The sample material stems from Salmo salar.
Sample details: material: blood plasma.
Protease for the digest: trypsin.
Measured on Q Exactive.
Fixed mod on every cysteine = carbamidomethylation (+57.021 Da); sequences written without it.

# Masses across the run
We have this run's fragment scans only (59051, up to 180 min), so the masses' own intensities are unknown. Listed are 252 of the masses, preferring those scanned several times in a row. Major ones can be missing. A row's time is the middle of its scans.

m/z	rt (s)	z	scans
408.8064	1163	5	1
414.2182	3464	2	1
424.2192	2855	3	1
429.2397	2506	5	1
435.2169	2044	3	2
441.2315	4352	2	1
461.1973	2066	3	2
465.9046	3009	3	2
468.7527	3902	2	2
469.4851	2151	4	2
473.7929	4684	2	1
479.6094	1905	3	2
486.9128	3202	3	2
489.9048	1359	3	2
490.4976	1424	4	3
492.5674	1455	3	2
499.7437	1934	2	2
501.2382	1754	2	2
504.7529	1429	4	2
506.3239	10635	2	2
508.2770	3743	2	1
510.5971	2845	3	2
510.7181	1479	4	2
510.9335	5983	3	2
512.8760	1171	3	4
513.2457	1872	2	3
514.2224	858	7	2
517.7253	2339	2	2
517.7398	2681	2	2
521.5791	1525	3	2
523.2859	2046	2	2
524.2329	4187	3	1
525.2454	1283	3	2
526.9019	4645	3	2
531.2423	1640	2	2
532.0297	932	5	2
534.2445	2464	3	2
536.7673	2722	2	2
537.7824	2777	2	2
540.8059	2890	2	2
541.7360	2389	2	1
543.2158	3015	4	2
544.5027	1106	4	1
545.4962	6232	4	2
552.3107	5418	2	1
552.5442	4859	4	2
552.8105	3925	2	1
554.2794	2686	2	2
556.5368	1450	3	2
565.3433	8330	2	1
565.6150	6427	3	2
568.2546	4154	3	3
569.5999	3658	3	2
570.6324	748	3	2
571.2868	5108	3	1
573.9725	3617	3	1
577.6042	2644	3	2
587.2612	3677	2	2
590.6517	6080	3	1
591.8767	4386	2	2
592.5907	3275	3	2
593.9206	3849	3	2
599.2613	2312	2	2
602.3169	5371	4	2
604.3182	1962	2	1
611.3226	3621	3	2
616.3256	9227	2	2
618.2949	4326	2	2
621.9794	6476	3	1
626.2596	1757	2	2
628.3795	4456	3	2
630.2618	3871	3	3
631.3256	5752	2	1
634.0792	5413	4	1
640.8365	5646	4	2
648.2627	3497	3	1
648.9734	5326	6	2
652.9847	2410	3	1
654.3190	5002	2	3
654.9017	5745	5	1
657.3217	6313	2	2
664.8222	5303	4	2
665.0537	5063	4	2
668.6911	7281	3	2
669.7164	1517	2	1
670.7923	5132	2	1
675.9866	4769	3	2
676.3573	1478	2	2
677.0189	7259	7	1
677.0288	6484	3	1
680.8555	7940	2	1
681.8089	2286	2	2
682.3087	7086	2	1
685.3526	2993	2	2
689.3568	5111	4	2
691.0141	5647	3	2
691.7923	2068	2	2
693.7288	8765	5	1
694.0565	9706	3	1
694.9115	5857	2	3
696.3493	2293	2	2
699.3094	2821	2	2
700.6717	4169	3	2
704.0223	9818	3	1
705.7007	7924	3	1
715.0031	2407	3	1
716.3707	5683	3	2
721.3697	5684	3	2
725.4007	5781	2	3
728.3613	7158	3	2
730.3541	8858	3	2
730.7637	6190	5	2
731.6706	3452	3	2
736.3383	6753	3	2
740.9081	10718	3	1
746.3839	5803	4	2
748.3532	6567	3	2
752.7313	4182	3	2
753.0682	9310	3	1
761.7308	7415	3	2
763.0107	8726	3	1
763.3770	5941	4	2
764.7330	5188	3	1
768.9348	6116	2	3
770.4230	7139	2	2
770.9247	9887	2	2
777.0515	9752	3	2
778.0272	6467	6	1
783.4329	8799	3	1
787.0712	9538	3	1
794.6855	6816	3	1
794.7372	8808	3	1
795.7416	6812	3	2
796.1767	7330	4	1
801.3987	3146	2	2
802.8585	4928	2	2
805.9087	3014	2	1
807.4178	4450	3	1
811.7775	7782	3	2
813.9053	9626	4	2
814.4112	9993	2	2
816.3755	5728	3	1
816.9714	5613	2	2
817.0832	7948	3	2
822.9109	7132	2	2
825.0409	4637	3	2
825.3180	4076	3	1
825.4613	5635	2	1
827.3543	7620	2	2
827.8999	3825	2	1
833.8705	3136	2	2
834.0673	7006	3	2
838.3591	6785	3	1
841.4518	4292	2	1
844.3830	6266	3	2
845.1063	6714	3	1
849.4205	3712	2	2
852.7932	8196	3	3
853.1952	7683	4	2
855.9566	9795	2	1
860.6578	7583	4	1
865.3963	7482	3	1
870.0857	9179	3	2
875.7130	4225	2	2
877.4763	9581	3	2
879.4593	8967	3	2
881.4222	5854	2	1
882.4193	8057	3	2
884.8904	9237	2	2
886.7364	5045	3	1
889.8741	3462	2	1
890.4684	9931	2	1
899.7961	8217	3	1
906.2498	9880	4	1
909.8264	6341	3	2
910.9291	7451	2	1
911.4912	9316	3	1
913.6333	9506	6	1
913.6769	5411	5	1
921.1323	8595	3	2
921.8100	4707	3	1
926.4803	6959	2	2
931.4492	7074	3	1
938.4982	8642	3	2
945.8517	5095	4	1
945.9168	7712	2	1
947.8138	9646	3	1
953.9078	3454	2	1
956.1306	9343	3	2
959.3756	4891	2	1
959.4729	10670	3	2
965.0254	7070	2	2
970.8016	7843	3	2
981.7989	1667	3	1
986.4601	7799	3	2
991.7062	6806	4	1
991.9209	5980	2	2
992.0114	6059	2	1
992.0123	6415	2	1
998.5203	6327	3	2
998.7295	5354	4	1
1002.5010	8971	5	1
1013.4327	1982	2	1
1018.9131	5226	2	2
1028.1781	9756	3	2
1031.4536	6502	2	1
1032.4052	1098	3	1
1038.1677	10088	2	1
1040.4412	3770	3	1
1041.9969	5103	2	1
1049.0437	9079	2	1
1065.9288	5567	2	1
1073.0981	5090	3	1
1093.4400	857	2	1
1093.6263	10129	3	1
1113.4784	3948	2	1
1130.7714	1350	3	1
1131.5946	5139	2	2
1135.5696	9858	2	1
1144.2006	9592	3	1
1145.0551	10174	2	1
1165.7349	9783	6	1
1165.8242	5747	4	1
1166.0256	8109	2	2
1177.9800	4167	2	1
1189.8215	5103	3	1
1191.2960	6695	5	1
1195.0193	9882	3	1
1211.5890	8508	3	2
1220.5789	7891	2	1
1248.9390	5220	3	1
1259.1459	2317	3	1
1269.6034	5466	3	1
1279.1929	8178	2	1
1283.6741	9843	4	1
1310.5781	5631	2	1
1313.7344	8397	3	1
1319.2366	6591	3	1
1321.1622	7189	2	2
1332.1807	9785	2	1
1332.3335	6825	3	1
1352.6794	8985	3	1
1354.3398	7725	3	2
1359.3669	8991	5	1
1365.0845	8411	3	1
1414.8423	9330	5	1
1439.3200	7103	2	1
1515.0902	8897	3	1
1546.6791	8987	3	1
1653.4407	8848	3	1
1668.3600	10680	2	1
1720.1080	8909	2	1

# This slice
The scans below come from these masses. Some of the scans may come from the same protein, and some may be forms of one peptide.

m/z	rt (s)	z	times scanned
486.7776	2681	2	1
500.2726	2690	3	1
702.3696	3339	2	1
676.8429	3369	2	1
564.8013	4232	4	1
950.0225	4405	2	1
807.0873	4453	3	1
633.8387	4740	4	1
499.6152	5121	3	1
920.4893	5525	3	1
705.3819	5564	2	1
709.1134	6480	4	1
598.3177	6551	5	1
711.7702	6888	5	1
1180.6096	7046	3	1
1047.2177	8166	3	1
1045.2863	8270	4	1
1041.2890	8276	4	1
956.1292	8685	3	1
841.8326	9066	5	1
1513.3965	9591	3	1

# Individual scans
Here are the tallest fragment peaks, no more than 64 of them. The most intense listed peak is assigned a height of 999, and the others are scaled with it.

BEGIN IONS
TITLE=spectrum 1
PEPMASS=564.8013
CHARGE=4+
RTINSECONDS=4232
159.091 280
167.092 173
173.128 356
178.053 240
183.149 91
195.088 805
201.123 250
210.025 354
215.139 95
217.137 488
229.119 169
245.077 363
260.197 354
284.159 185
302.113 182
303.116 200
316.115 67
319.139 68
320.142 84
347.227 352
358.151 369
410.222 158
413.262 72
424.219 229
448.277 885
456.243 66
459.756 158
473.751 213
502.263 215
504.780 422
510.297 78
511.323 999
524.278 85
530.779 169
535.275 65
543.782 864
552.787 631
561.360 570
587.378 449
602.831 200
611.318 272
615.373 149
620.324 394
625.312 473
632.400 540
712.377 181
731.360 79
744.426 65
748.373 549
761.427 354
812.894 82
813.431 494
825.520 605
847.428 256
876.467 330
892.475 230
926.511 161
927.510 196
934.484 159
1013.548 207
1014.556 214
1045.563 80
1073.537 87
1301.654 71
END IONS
Peptide: GHYVRPHVGTYLDEAITSIK (near certain, 99%)
Peak labels:
260.197: y2
347.227: y3
448.277: y4
561.360: y5
632.400: y6
876.467: y8
195.088: b2
358.151: b3
847.428: b7
424.219: b7^2+
473.751: b8^2+
502.263: b9^2+
552.787: b10^2+
748.373: b13^2+
812.894: b14^2+
615.373: y6-NH3
813.431: y15-H2O^2+
543.782: b10-H2O^2+
625.312: b11-H2O^2+
167.092: a2
173.128: internal SI-CO
201.123: internal SI
215.139: internal IT
229.119: internal LD
245.077: internal DE
316.115: internal DEA

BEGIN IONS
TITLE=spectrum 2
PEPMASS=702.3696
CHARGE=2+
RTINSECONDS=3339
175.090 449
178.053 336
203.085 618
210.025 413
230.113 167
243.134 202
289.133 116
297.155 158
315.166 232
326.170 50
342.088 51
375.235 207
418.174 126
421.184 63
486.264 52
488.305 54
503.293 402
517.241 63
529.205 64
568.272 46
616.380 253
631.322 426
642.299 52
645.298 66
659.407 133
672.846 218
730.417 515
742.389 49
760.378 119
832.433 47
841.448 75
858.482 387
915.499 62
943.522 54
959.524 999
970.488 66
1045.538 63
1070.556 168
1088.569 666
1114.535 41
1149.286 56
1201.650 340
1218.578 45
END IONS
Peptide: AMLETQNIQTVR (near certain, 99%)
Peak labels:
375.235: y3
503.293: y4
616.380: y5
730.417: y6
858.482: y7
959.524: y8
1088.569: y9
1201.650: y10
203.085: b2
486.264: y4-NH3
841.448: y7-NH3
1070.556: y9-H2O
175.090: a2
230.113: internal TQ
243.134: internal LE

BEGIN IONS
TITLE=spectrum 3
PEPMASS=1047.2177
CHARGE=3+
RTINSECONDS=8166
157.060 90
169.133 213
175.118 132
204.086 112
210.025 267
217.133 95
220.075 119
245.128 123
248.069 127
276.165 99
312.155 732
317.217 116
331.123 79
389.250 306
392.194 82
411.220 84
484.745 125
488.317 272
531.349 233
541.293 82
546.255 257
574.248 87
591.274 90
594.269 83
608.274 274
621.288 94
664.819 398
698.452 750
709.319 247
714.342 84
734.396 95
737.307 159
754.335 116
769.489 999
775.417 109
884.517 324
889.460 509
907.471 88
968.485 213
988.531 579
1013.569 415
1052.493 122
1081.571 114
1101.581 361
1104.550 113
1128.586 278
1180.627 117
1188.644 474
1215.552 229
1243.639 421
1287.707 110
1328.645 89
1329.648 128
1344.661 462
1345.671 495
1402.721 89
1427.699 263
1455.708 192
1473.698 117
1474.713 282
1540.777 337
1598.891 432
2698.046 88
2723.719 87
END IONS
Peptide: CSPGESLIHAYIVLPVDVSLVNEDTLGLK isolated at M+1 (near certain, 99%)
Peak labels:
317.217: y3
531.349: y5
775.417: y7
889.460: y8
988.531: y9
1188.644: y11
1287.707: y12
1402.721: y13
248.069: b2
1052.493: b10
1215.552: b11
608.274: b11^2+
1328.645: b12
664.819: b12^2+
1427.699: b13
714.342: b13^2+
1540.777: b14
220.075: a2
312.155: internal PVD
411.220: internal PVDV
1329.648: b12 M+1

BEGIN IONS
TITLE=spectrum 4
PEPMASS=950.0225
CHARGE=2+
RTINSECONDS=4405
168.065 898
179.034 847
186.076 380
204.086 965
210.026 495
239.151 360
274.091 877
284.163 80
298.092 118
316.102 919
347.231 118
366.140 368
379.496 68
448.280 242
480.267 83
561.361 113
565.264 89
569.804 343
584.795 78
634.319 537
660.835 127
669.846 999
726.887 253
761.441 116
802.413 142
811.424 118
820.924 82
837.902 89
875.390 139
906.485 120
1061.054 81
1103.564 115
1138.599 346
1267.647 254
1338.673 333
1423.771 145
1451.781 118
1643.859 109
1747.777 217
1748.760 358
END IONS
Compared with scan 1, the neutral mass is about 357.15 Da lighter. The peaks in common include that scan's y3, y4 and y5. Shifted by that mass, divided by the ion's charge: scan 1's b13^2+ to 569.804 (b10^2+ here), b14^2+ to 634.319 (b11^2+ here).
Peptide: VRPHVGTYLDEAITSIK (very likely, 85%)
Peak labels:
347.231: y3
448.280: y4
561.361: y5
761.441: y7
1643.859: y15
1138.599: b10
569.804: b10^2+
1267.647: b11
634.319: b11^2+
1338.673: b12
669.846: b12^2+
1451.781: b13
239.151: b2-NH3
660.835: b12-H2O^2+
811.424: b15-H2O^2+
1423.771: a13

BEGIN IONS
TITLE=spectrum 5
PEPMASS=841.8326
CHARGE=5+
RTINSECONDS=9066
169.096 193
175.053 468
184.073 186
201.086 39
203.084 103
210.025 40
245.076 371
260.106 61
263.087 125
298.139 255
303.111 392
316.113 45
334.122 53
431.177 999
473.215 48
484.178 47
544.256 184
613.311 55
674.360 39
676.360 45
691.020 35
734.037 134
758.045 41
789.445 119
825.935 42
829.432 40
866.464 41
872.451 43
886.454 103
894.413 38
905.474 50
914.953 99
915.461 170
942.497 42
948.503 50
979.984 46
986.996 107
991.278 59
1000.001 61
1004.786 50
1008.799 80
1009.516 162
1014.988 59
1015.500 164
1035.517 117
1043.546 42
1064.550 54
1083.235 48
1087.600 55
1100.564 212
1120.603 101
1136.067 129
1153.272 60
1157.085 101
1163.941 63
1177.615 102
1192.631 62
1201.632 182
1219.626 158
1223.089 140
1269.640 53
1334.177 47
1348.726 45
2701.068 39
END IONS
Peptide: unidentified

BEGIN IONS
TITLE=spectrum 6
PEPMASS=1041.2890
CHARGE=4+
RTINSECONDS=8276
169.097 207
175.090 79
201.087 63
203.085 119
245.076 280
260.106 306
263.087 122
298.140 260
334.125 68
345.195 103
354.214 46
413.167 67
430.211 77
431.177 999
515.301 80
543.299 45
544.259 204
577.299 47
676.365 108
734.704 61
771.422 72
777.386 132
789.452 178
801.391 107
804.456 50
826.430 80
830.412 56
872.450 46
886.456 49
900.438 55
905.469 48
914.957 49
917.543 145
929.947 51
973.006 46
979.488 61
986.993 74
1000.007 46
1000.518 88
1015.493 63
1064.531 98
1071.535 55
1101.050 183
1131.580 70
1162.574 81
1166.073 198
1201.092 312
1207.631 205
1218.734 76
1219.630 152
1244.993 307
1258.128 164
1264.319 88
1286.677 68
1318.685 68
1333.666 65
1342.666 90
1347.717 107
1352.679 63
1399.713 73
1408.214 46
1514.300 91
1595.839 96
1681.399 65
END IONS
Peptide: MAGLGLYGHYVRPHVGTYLDEAITSIKGYLDKVLPAED (near certain, 99%)
Peak labels:
263.087: y2
334.125: y3
431.177: y4
544.259: y5
771.422: y7
886.456: y8
1219.630: y11
1347.717: y12
1244.993: y33^3+
203.085: b2
260.106: b3
430.211: b5
543.299: b6
900.438: b9
1162.574: b11
1318.685: b12
826.430: b15^2+
905.469: b17^2+
986.993: b18^2+
1101.050: b20^2+
777.386: b21^3+
1201.092: b22^2+
872.450: b24^3+
1408.214: b26^2+
245.076: y2-H2O
413.167: y4-H2O
973.006: y18-NH3^2+
1342.666: b25-H2O^2+
1399.713: b26-NH3^2+
175.090: a2
515.301: a6
169.097: internal PA
201.087: internal EA
298.140: internal PAE

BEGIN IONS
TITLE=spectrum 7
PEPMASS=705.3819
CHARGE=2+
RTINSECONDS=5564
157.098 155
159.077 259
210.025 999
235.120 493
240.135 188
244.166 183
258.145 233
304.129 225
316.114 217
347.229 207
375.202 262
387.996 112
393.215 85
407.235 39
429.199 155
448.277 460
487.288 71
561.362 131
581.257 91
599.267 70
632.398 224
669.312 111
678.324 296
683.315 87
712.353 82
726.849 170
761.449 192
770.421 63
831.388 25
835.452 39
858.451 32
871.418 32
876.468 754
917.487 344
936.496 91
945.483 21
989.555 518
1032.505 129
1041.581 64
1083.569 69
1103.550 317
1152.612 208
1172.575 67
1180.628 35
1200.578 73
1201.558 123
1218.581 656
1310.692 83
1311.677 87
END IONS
Relative to scan 4, this peptide measures about 489.28 Da lighter. Shared peaks include that scan's y3, y4, y5 and y7.
Peptide: VGTYLDEAITSIK (near certain, 99%)
Peak labels:
347.229: y3
448.277: y4
561.362: y5
632.398: y6
761.449: y7
876.468: y8
989.555: y9
1152.612: y10
1310.692: y12
157.098: b2
258.145: b3
858.451: y8-H2O
240.135: b3-H2O
831.388: b8-H2O
316.114: internal DEA
429.199: internal LDEA

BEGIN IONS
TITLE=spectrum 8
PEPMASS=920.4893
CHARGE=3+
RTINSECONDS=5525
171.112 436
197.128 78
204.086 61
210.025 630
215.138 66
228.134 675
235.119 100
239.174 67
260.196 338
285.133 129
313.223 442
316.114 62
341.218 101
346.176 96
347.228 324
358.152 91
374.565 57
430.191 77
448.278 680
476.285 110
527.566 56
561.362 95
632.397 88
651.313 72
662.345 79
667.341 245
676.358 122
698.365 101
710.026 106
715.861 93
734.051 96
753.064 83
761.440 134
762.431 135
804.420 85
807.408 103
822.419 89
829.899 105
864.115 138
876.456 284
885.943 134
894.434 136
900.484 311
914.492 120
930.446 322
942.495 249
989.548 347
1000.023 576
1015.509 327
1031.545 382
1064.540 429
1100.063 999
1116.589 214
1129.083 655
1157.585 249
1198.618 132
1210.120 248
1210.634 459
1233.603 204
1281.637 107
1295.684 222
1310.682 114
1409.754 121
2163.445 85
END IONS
Compared with scan 1, this peptide measures about 503.27 Da heavier. The peaks in common include scan 1's y2, y3, y4, y5, y6 and y8. Moved by the same mass, divided by the ion's charge: that scan's b2 to 698.365 (b7 here), b10^2+ to 804.420 (b15^2+ here), b13^2+ to 1000.023 (b18^2+ here), b14^2+ to 1064.540 (b19^2+ here).
Peptide: GLGLYGHYVRPHVGTYLDEAITSIK (near certain, 99%)
Peak labels:
260.196: y2
347.228: y3
448.278: y4
561.362: y5
632.397: y6
761.440: y7
876.456: y8
989.548: y9
1310.682: y12
1409.754: y13
900.484: y16^2+
1031.545: y18^2+
1210.120: y21^2+
171.112: b2
228.134: b3
341.218: b4
698.365: b7
1116.589: b10
804.420: b15^2+
885.943: b16^2+
942.495: b17^2+
1000.023: b18^2+
1064.540: b19^2+
1100.063: b20^2+
667.341: b12-NH3^2+
1198.618: b22-NH3^2+
313.223: a4
914.492: prec-H2O^3+
197.128: internal IT-H2O
215.138: internal IT
235.119: internal PH
316.114: internal DEA
358.152: internal YGH

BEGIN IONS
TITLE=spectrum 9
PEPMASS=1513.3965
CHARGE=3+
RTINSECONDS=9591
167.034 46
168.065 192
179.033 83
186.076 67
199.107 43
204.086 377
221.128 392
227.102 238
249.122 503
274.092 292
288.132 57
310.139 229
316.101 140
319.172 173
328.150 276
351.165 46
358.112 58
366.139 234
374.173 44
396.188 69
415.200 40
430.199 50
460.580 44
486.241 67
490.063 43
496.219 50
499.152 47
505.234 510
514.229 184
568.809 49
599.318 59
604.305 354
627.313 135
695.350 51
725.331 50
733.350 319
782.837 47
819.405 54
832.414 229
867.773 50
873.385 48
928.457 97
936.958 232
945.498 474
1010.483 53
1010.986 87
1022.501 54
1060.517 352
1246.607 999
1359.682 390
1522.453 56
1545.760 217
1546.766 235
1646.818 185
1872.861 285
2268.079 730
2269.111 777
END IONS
Peptide: unknown

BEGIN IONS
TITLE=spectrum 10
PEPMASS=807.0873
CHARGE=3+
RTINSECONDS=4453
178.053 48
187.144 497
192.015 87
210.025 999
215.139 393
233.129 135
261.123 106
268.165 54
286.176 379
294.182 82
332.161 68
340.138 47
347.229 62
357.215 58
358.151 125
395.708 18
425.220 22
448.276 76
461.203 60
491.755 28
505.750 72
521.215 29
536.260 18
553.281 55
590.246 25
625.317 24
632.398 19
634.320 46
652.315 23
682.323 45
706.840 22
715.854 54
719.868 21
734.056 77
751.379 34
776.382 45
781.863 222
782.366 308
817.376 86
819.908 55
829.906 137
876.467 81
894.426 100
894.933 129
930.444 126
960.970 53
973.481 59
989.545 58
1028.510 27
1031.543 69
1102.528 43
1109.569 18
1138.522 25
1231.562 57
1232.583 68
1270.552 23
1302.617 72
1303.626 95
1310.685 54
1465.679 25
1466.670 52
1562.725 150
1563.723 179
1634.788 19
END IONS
Against scan 1, this peptide measures about 163.06 Da heavier. Shared peaks include scan 1's y3, y4, y6 and y8. Moved by the same mass, divided by the ion's charge: that scan's b2 to 358.151 (b3 here), b3 to 521.215 (b4 here), b7^2+ to 505.750 (b8^2+ here), b10^2+ to 634.320 (b11^2+ here), b13^2+ to 829.906 (b14^2+ here).
Peptide: YGHYVRPHVGTYLDEAITSIK (near certain, 99%)
Peak labels:
347.229: y3
448.276: y4
632.398: y6
876.467: y8
989.545: y9
1310.685: y12
1031.543: y18^2+
358.151: b3
521.215: b4
776.382: b6
505.750: b8^2+
1109.569: b9
634.320: b11^2+
715.854: b12^2+
829.906: b14^2+
894.426: b15^2+
340.138: b3-H2O
625.317: b11-H2O^2+
706.840: b12-H2O^2+
1028.510: b18-NH3^2+
894.933: b15^2+ M+1

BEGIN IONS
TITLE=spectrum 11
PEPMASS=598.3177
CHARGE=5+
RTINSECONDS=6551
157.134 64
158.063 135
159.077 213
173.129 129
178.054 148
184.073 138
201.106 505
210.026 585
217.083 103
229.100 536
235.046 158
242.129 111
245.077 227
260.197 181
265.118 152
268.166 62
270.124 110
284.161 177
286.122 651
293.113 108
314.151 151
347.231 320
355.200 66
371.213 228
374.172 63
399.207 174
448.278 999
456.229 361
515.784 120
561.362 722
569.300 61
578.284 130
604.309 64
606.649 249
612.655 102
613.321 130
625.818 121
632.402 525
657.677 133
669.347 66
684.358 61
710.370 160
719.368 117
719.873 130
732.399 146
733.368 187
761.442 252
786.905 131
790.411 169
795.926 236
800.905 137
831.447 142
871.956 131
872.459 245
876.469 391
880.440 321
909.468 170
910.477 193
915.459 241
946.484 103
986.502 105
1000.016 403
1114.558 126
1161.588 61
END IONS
Against scan 8, this peptide measures about 228.11 Da heavier. Shared peaks include scan 8's y2, y3, y4, y5, y6, y7 and y8. Moved by the same mass, divided by the ion's charge: scan 8's b2 to 399.207 (b4 here), b3 to 456.229 (b5 here), b16^2+ to 1000.016 (b18^2+ here).
Peptide: [Delta:H(2)C(2)]-MAGLGLYGHYVRPHVGTYLDEAITSIK (very likely, 90%)
Peak labels:
260.197: y2
347.231: y3
448.278: y4
561.362: y5
632.402: y6
761.442: y7
876.469: y8
158.063: b1
229.100: b2
286.122: b3
399.207: b4
456.229: b5
612.655: b17^3+
1000.016: b18^2+
909.468: b17-H2O^2+
201.106: a2
371.213: a4
159.077: internal GT
217.083: internal DE-CO
245.077: internal DE
265.118: internal TY

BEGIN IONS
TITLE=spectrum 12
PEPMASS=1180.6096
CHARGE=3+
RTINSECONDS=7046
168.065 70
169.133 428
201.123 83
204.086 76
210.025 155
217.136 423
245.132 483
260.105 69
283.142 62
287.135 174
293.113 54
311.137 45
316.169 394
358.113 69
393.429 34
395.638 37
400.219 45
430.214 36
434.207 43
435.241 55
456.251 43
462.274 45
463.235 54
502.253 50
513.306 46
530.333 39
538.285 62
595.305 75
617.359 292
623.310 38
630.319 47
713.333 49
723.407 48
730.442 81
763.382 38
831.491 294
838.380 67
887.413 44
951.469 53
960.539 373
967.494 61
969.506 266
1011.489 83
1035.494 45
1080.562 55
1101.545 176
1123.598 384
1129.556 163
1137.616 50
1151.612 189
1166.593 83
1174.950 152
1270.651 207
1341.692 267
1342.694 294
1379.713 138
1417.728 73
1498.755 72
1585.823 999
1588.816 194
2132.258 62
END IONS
Peptide: MAGLGLYGHYVRPHVGTYLDEAITSIKGYLDK isolated at M+2 (toss-up, 60%)
Peak labels:
538.285: y4
595.305: y5
723.407: y6
260.105: b3
430.214: b5
763.382: b8
1379.713: y24-NH3^2+
1342.694: b25-H2O^2+

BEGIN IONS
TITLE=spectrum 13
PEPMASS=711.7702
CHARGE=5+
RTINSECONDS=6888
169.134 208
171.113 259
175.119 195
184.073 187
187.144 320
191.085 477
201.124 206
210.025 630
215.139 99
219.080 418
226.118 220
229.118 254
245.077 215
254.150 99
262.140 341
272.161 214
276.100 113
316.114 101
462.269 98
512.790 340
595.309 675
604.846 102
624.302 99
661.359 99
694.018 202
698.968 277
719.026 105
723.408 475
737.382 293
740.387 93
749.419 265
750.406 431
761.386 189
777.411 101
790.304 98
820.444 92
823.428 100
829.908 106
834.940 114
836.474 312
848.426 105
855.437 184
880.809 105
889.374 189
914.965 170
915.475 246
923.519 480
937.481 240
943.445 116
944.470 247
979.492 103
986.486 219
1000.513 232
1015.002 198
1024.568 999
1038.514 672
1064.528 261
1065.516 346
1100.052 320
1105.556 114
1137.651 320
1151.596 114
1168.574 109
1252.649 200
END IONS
Peptide: M[Oxidation]AGLGLYGHYVRPHVGTYLDEAITSIKGYLDK isolated at M+1 (very likely, 90%)
Peak labels:
262.140: y2
595.309: y5
723.408: y6
836.474: y7
923.519: y8
462.269: y8^2+
1024.568: y9
512.790: y9^2+
1137.651: y10
604.846: y11^2+
915.475: y16^2+
219.080: b2
276.100: b3
944.470: b26^3+
986.486: b18-NH3^2+
1100.052: b20-H2O^2+
191.085: a2
316.114: internal DEA

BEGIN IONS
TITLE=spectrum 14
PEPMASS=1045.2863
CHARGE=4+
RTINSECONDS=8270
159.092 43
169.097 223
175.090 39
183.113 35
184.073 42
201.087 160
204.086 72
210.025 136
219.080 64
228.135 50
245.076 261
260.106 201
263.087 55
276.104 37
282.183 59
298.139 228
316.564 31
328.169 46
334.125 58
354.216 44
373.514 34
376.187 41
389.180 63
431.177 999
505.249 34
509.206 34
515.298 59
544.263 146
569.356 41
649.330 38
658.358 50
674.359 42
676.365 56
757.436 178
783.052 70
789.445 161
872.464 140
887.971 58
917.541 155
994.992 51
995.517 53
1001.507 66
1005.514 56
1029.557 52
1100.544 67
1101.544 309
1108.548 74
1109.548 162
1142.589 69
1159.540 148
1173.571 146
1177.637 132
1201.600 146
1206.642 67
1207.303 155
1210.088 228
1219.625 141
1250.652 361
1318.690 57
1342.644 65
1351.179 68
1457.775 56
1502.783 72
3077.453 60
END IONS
Relative to scan 6, the neutral mass is about 15.99 Da heavier. Recurring here: scan 6's y2, y3, y4, y5 and y11. Shifted by that mass, divided by the ion's charge: scan 6's b2 to 219.080, b3 to 276.104, b18^2+ to 994.992.
Peptide: M[Oxidation]AGLGLYGHYVRPHVGTYLDEAITSIKGYLDKVLPAED (very likely, 90%)
Peak labels:
263.087: y2
334.125: y3
431.177: y4
544.263: y5
1219.625: y11
674.359: y12^2+
1207.303: y32^3+
219.080: b2
276.104: b3
389.180: b4
994.992: b18^2+
1173.571: b21^2+
245.076: y2-H2O
1201.600: y11-H2O
658.358: b7-CH4SO
1100.544: b20-NH3^2+
1351.179: b25-NH3^2+
228.135: internal GLG
282.183: internal LPA
298.139: internal PAE

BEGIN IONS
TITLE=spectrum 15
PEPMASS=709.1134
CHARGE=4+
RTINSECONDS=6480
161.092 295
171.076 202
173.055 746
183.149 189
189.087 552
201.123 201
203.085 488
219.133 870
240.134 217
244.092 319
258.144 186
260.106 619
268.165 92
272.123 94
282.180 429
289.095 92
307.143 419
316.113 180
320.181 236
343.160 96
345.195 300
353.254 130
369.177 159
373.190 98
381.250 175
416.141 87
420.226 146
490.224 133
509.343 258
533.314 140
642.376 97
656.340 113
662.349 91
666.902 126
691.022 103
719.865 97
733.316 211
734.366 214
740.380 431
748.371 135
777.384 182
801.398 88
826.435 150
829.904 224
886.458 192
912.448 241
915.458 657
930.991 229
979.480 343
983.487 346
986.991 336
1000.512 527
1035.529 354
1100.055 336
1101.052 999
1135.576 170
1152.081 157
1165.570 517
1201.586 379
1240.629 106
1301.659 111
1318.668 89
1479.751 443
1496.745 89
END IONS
Relative to scan 6, this peptide measures about 1328.70 Da lighter. Shared peaks include that scan's b2, b3, b12, b15^2+, b18^2+, b20^2+ and b21^3+.
Peptide: MAGLGLYGHYVRPHVGTYLDEAITSI (very likely, 90%)
Peak labels:
219.133: y2
320.181: y3
748.371: y7
691.022: y18^3+
203.085: b2
260.106: b3
373.190: b4
1318.668: b12
826.435: b15^2+
986.991: b18^2+
1101.052: b20^2+
734.366: b20^3+
1165.570: b21^2+
777.384: b21^3+
201.123: y2-H2O
345.195: a4
240.134: internal VGT-H2O
258.144: internal VGT
316.113: internal DEA

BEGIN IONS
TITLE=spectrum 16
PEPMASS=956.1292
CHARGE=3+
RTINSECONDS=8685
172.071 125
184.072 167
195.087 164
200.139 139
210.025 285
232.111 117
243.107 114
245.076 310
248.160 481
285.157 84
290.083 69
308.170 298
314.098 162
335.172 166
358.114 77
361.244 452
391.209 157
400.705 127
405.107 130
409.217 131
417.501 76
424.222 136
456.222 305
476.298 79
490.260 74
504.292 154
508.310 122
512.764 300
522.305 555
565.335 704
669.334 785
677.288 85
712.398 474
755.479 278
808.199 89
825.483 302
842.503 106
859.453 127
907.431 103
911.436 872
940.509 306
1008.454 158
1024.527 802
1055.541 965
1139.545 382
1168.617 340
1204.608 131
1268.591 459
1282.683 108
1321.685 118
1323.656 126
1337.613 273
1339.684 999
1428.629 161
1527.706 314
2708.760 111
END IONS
Peptide: HGITIM[Oxidation]NQIDECVGNLDDLFGFLTK (near certain, 99%)
Peak labels:
248.160: y2
361.244: y3
508.310: y4
565.335: y5
712.398: y6
825.483: y7
940.509: y8
1055.541: y9
1168.617: y10
1339.684: y12
195.087: b2
308.170: b3
409.217: b4
522.305: b5
669.334: b6
335.172: b6^2+
911.436: b8
456.222: b8^2+
1024.527: b9
512.764: b9^2+
1139.545: b10
1268.591: b11
1428.629: b12
1321.685: y12-H2O
391.209: b4-H2O
504.292: b5-H2O
172.071: internal GN
243.107: internal NQ
245.076: internal DE
285.157: internal GNL
405.107: internal DEC

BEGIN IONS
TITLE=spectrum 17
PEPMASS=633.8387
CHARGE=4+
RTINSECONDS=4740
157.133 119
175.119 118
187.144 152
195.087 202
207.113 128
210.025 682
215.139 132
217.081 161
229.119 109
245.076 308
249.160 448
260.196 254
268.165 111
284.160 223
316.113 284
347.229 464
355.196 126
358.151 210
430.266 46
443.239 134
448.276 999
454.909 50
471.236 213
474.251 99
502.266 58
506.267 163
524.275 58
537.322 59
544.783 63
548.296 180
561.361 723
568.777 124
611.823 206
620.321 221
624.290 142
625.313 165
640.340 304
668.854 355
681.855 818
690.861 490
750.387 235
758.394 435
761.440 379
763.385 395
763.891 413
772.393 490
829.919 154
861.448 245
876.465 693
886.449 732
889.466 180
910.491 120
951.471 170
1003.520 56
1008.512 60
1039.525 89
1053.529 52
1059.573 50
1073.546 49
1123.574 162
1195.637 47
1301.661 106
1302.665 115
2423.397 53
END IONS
Against scan 10, this peptide measures about 113.09 Da heavier. The peaks in common include scan 10's y3, y4 and y8. Moved by the same mass, divided by the ion's charge: scan 10's b3 to 471.236 (b4 here), b6 to 889.466 (b7 here), b11^2+ to 690.861 (b12^2+ here), b12^2+ to 772.393 (b13^2+ here), b14^2+ to 886.449 (b15^2+ here).
Peptide: LYGHYVRPHVGTYLDEAITSIK (near certain, 99%)
Peak labels:
260.196: y2
347.229: y3
448.276: y4
561.361: y5
761.440: y7
876.465: y8
471.236: b4
889.466: b7
1123.574: b9
611.823: b10^2+
640.340: b11^2+
690.861: b12^2+
772.393: b13^2+
886.449: b15^2+
430.266: y4-H2O
681.855: b12-H2O^2+
763.385: b13-H2O^2+
249.160: a2
443.239: a4
187.144: internal IT-CO
195.087: internal GH
215.139: internal IT
217.081: internal DE-CO
229.119: internal LD
245.076: internal DE
316.113: internal DEA
358.151: internal YGH
763.891: b13-H2O^2+ M+1

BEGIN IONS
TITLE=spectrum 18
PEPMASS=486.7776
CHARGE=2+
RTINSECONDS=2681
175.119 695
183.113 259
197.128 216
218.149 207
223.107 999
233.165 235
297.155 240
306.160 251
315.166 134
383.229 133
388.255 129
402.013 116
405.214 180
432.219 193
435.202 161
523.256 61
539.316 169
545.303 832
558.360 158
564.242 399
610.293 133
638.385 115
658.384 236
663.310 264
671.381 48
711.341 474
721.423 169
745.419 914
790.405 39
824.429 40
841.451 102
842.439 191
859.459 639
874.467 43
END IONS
Peptide: INSILQER (near certain, 99%)
Peak labels:
175.119: y1
432.219: y3
545.303: y4
658.384: y5
745.419: y6
859.459: y7
315.166: b3
841.451: y7-H2O
842.439: y7-NH3
297.155: b3-H2O

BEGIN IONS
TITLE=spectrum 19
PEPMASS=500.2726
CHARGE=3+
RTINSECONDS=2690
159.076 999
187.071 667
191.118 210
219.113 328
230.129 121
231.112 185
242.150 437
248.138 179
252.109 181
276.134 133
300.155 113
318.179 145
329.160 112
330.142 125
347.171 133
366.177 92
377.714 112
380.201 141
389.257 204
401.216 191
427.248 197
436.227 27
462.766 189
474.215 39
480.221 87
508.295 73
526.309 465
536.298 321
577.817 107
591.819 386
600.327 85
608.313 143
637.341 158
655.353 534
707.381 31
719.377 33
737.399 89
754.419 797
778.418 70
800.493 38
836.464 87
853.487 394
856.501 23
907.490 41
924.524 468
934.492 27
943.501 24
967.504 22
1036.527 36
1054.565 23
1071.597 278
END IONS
Peptide: DALQFAVVEHNKK (near certain, 99%)
Peak labels:
526.309: y4
655.353: y5
754.419: y6
377.714: y6^2+
853.487: y7
427.248: y7^2+
924.524: y8
462.766: y8^2+
1071.597: y9
536.298: y9^2+
600.327: y10^2+
187.071: b2
300.155: b3
508.295: y4-H2O
637.341: y5-H2O
737.399: y6-NH3
836.464: y7-NH3
907.490: y8-NH3
1054.565: y9-NH3
591.819: y10-NH3^2+
159.076: a2
191.118: internal FA-CO
219.113: internal FA
242.150: internal LQ
248.138: internal QF-CO
252.109: internal HN
276.134: internal QF
318.179: internal FAV
347.171: internal QFA
366.177: internal VEH
380.201: internal HNK
480.221: internal VEHN

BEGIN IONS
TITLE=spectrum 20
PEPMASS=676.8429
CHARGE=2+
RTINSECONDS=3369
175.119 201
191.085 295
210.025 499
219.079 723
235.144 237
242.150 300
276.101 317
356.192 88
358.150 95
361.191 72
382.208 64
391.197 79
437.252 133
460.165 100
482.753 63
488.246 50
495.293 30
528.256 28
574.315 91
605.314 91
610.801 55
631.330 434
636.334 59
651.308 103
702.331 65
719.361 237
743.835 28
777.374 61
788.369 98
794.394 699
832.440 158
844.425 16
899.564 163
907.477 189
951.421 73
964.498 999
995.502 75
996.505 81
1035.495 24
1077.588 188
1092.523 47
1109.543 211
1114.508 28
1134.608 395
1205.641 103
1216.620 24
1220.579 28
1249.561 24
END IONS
Peptide: M[Oxidation]AGLGLYGHYVR (near certain, 99%)
Peak labels:
175.119: y1
437.252: y3
631.330: y5
794.394: y6
907.477: y7
964.498: y8
482.753: y8^2+
1077.588: y9
1134.608: y10
1205.641: y11
219.079: b2
276.101: b3
777.374: y6-NH3
382.208: b5-CH4SO
495.293: b6-CH4SO
191.085: a2
242.150: internal AGL
358.150: internal YGH
391.197: internal GLYG

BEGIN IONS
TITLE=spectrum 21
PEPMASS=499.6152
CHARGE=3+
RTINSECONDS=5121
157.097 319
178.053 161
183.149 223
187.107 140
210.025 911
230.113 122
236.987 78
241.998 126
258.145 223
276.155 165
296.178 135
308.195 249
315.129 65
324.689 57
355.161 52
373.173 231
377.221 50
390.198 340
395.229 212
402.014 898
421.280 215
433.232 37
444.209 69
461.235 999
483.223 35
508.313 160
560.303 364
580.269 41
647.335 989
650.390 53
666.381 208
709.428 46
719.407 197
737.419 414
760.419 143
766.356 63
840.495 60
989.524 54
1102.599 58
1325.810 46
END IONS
Peptide: SPPLLTGALSVANEK (near certain, 99%)
Peak labels:
276.155: y2
390.198: y3
461.235: y4
560.303: y5
647.335: y6
760.419: y7
989.524: y10
1102.599: y11
395.229: b4
508.313: b5
666.381: b7
737.419: b8
258.145: y2-H2O
373.173: y3-NH3
444.209: y4-NH3
377.221: b4-H2O
719.407: b8-H2O
157.097: a2
709.428: a8
187.107: internal SV
230.113: internal TGA
308.195: internal PPL
315.129: internal ANE
421.280: internal PPLL

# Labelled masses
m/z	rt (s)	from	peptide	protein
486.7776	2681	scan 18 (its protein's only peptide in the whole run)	INSILQER	Angiopoietin-related protein 3 (A0A1S3P9H4) (rests on one peptide)
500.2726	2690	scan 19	DALQFAVVEHNKK	CYT
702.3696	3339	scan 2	AMLETQNIQTVR	Secreted protein (A0ABM3CPU3)
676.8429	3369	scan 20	M[Oxidation]AGLGLYGHYVR	Apolipoprotein A-II (A0A1S3RYP1)
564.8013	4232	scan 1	GHYVRPHVGTYLDEAITSIK	Apolipoprotein A-II (A0A1S3RYP1)
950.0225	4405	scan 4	VRPHVGTYLDEAITSIK	Apolipoprotein A-II (A0A1S3RYP1)
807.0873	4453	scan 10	YGHYVRPHVGTYLDEAITSIK	Apolipoprotein A-II (A0A1S3RYP1)
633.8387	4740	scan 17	LYGHYVRPHVGTYLDEAITSIK	Apolipoprotein A-II (A0A1S3RYP1)
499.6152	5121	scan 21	SPPLLTGALSVANEK	EPD
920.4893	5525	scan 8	GLGLYGHYVRPHVGTYLDEAITSIK	Apolipoprotein A-II (A0A1S3RYP1)
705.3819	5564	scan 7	VGTYLDEAITSIK	Apolipoprotein A-II (A0A1S3RYP1)
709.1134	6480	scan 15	MAGLGLYGHYVRPHVGTYLDEAITSI	Apolipoprotein A-II (A0A1S3RYP1)
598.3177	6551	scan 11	[Delta:H(2)C(2)]-MAGLGLYGHYVRPHVGTYLDEAITSIK	Apolipoprotein A-II (A0A1S3RYP1)
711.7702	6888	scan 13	M[Oxidation]AGLGLYGHYVRPHVGTYLDEAITSIKGYLDK isolated at M+1	Apolipoprotein A-II (A0A1S3RYP1)
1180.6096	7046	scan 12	MAGLGLYGHYVRPHVGTYLDEAITSIKGYLDK isolated at M+2 (uncertain)	Apolipoprotein A-II (A0A1S3RYP1), if the peptide is right
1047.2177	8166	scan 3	CSPGESLIHAYIVLPVDVSLVNEDTLGLK isolated at M+1	Secreted protein (A0ABM3CPU3)
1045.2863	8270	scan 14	M[Oxidation]AGLGLYGHYVRPHVGTYLDEAITSIKGYLDKVLPAED	Apolipoprotein A-II (A0A1S3RYP1)
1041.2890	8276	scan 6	MAGLGLYGHYVRPHVGTYLDEAITSIKGYLDKVLPAED	Apolipoprotein A-II (A0A1S3RYP1)
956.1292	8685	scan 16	HGITIM[Oxidation]NQIDECVGNLDDLFGFLTK	Alpha-globin (Q91990)
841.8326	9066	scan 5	no label	-
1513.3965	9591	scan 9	no label	-

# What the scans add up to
- Scans 1, 4, 6, 7, 8, 10, 11, 13, 14, 15, 17 and 20: 11 peptides of Apolipoprotein A-II (LOC106605687, A0A1S3RYP1). These scans cover residues 148-185 of its 185 residues. Scan 12 may belong here too.
- Scans 2 and 3: 2 peptides of Secreted protein (LOC123726114, A0ABM3CPU3). These scans cover residues 61-72 and 92-120 of its 194 residues.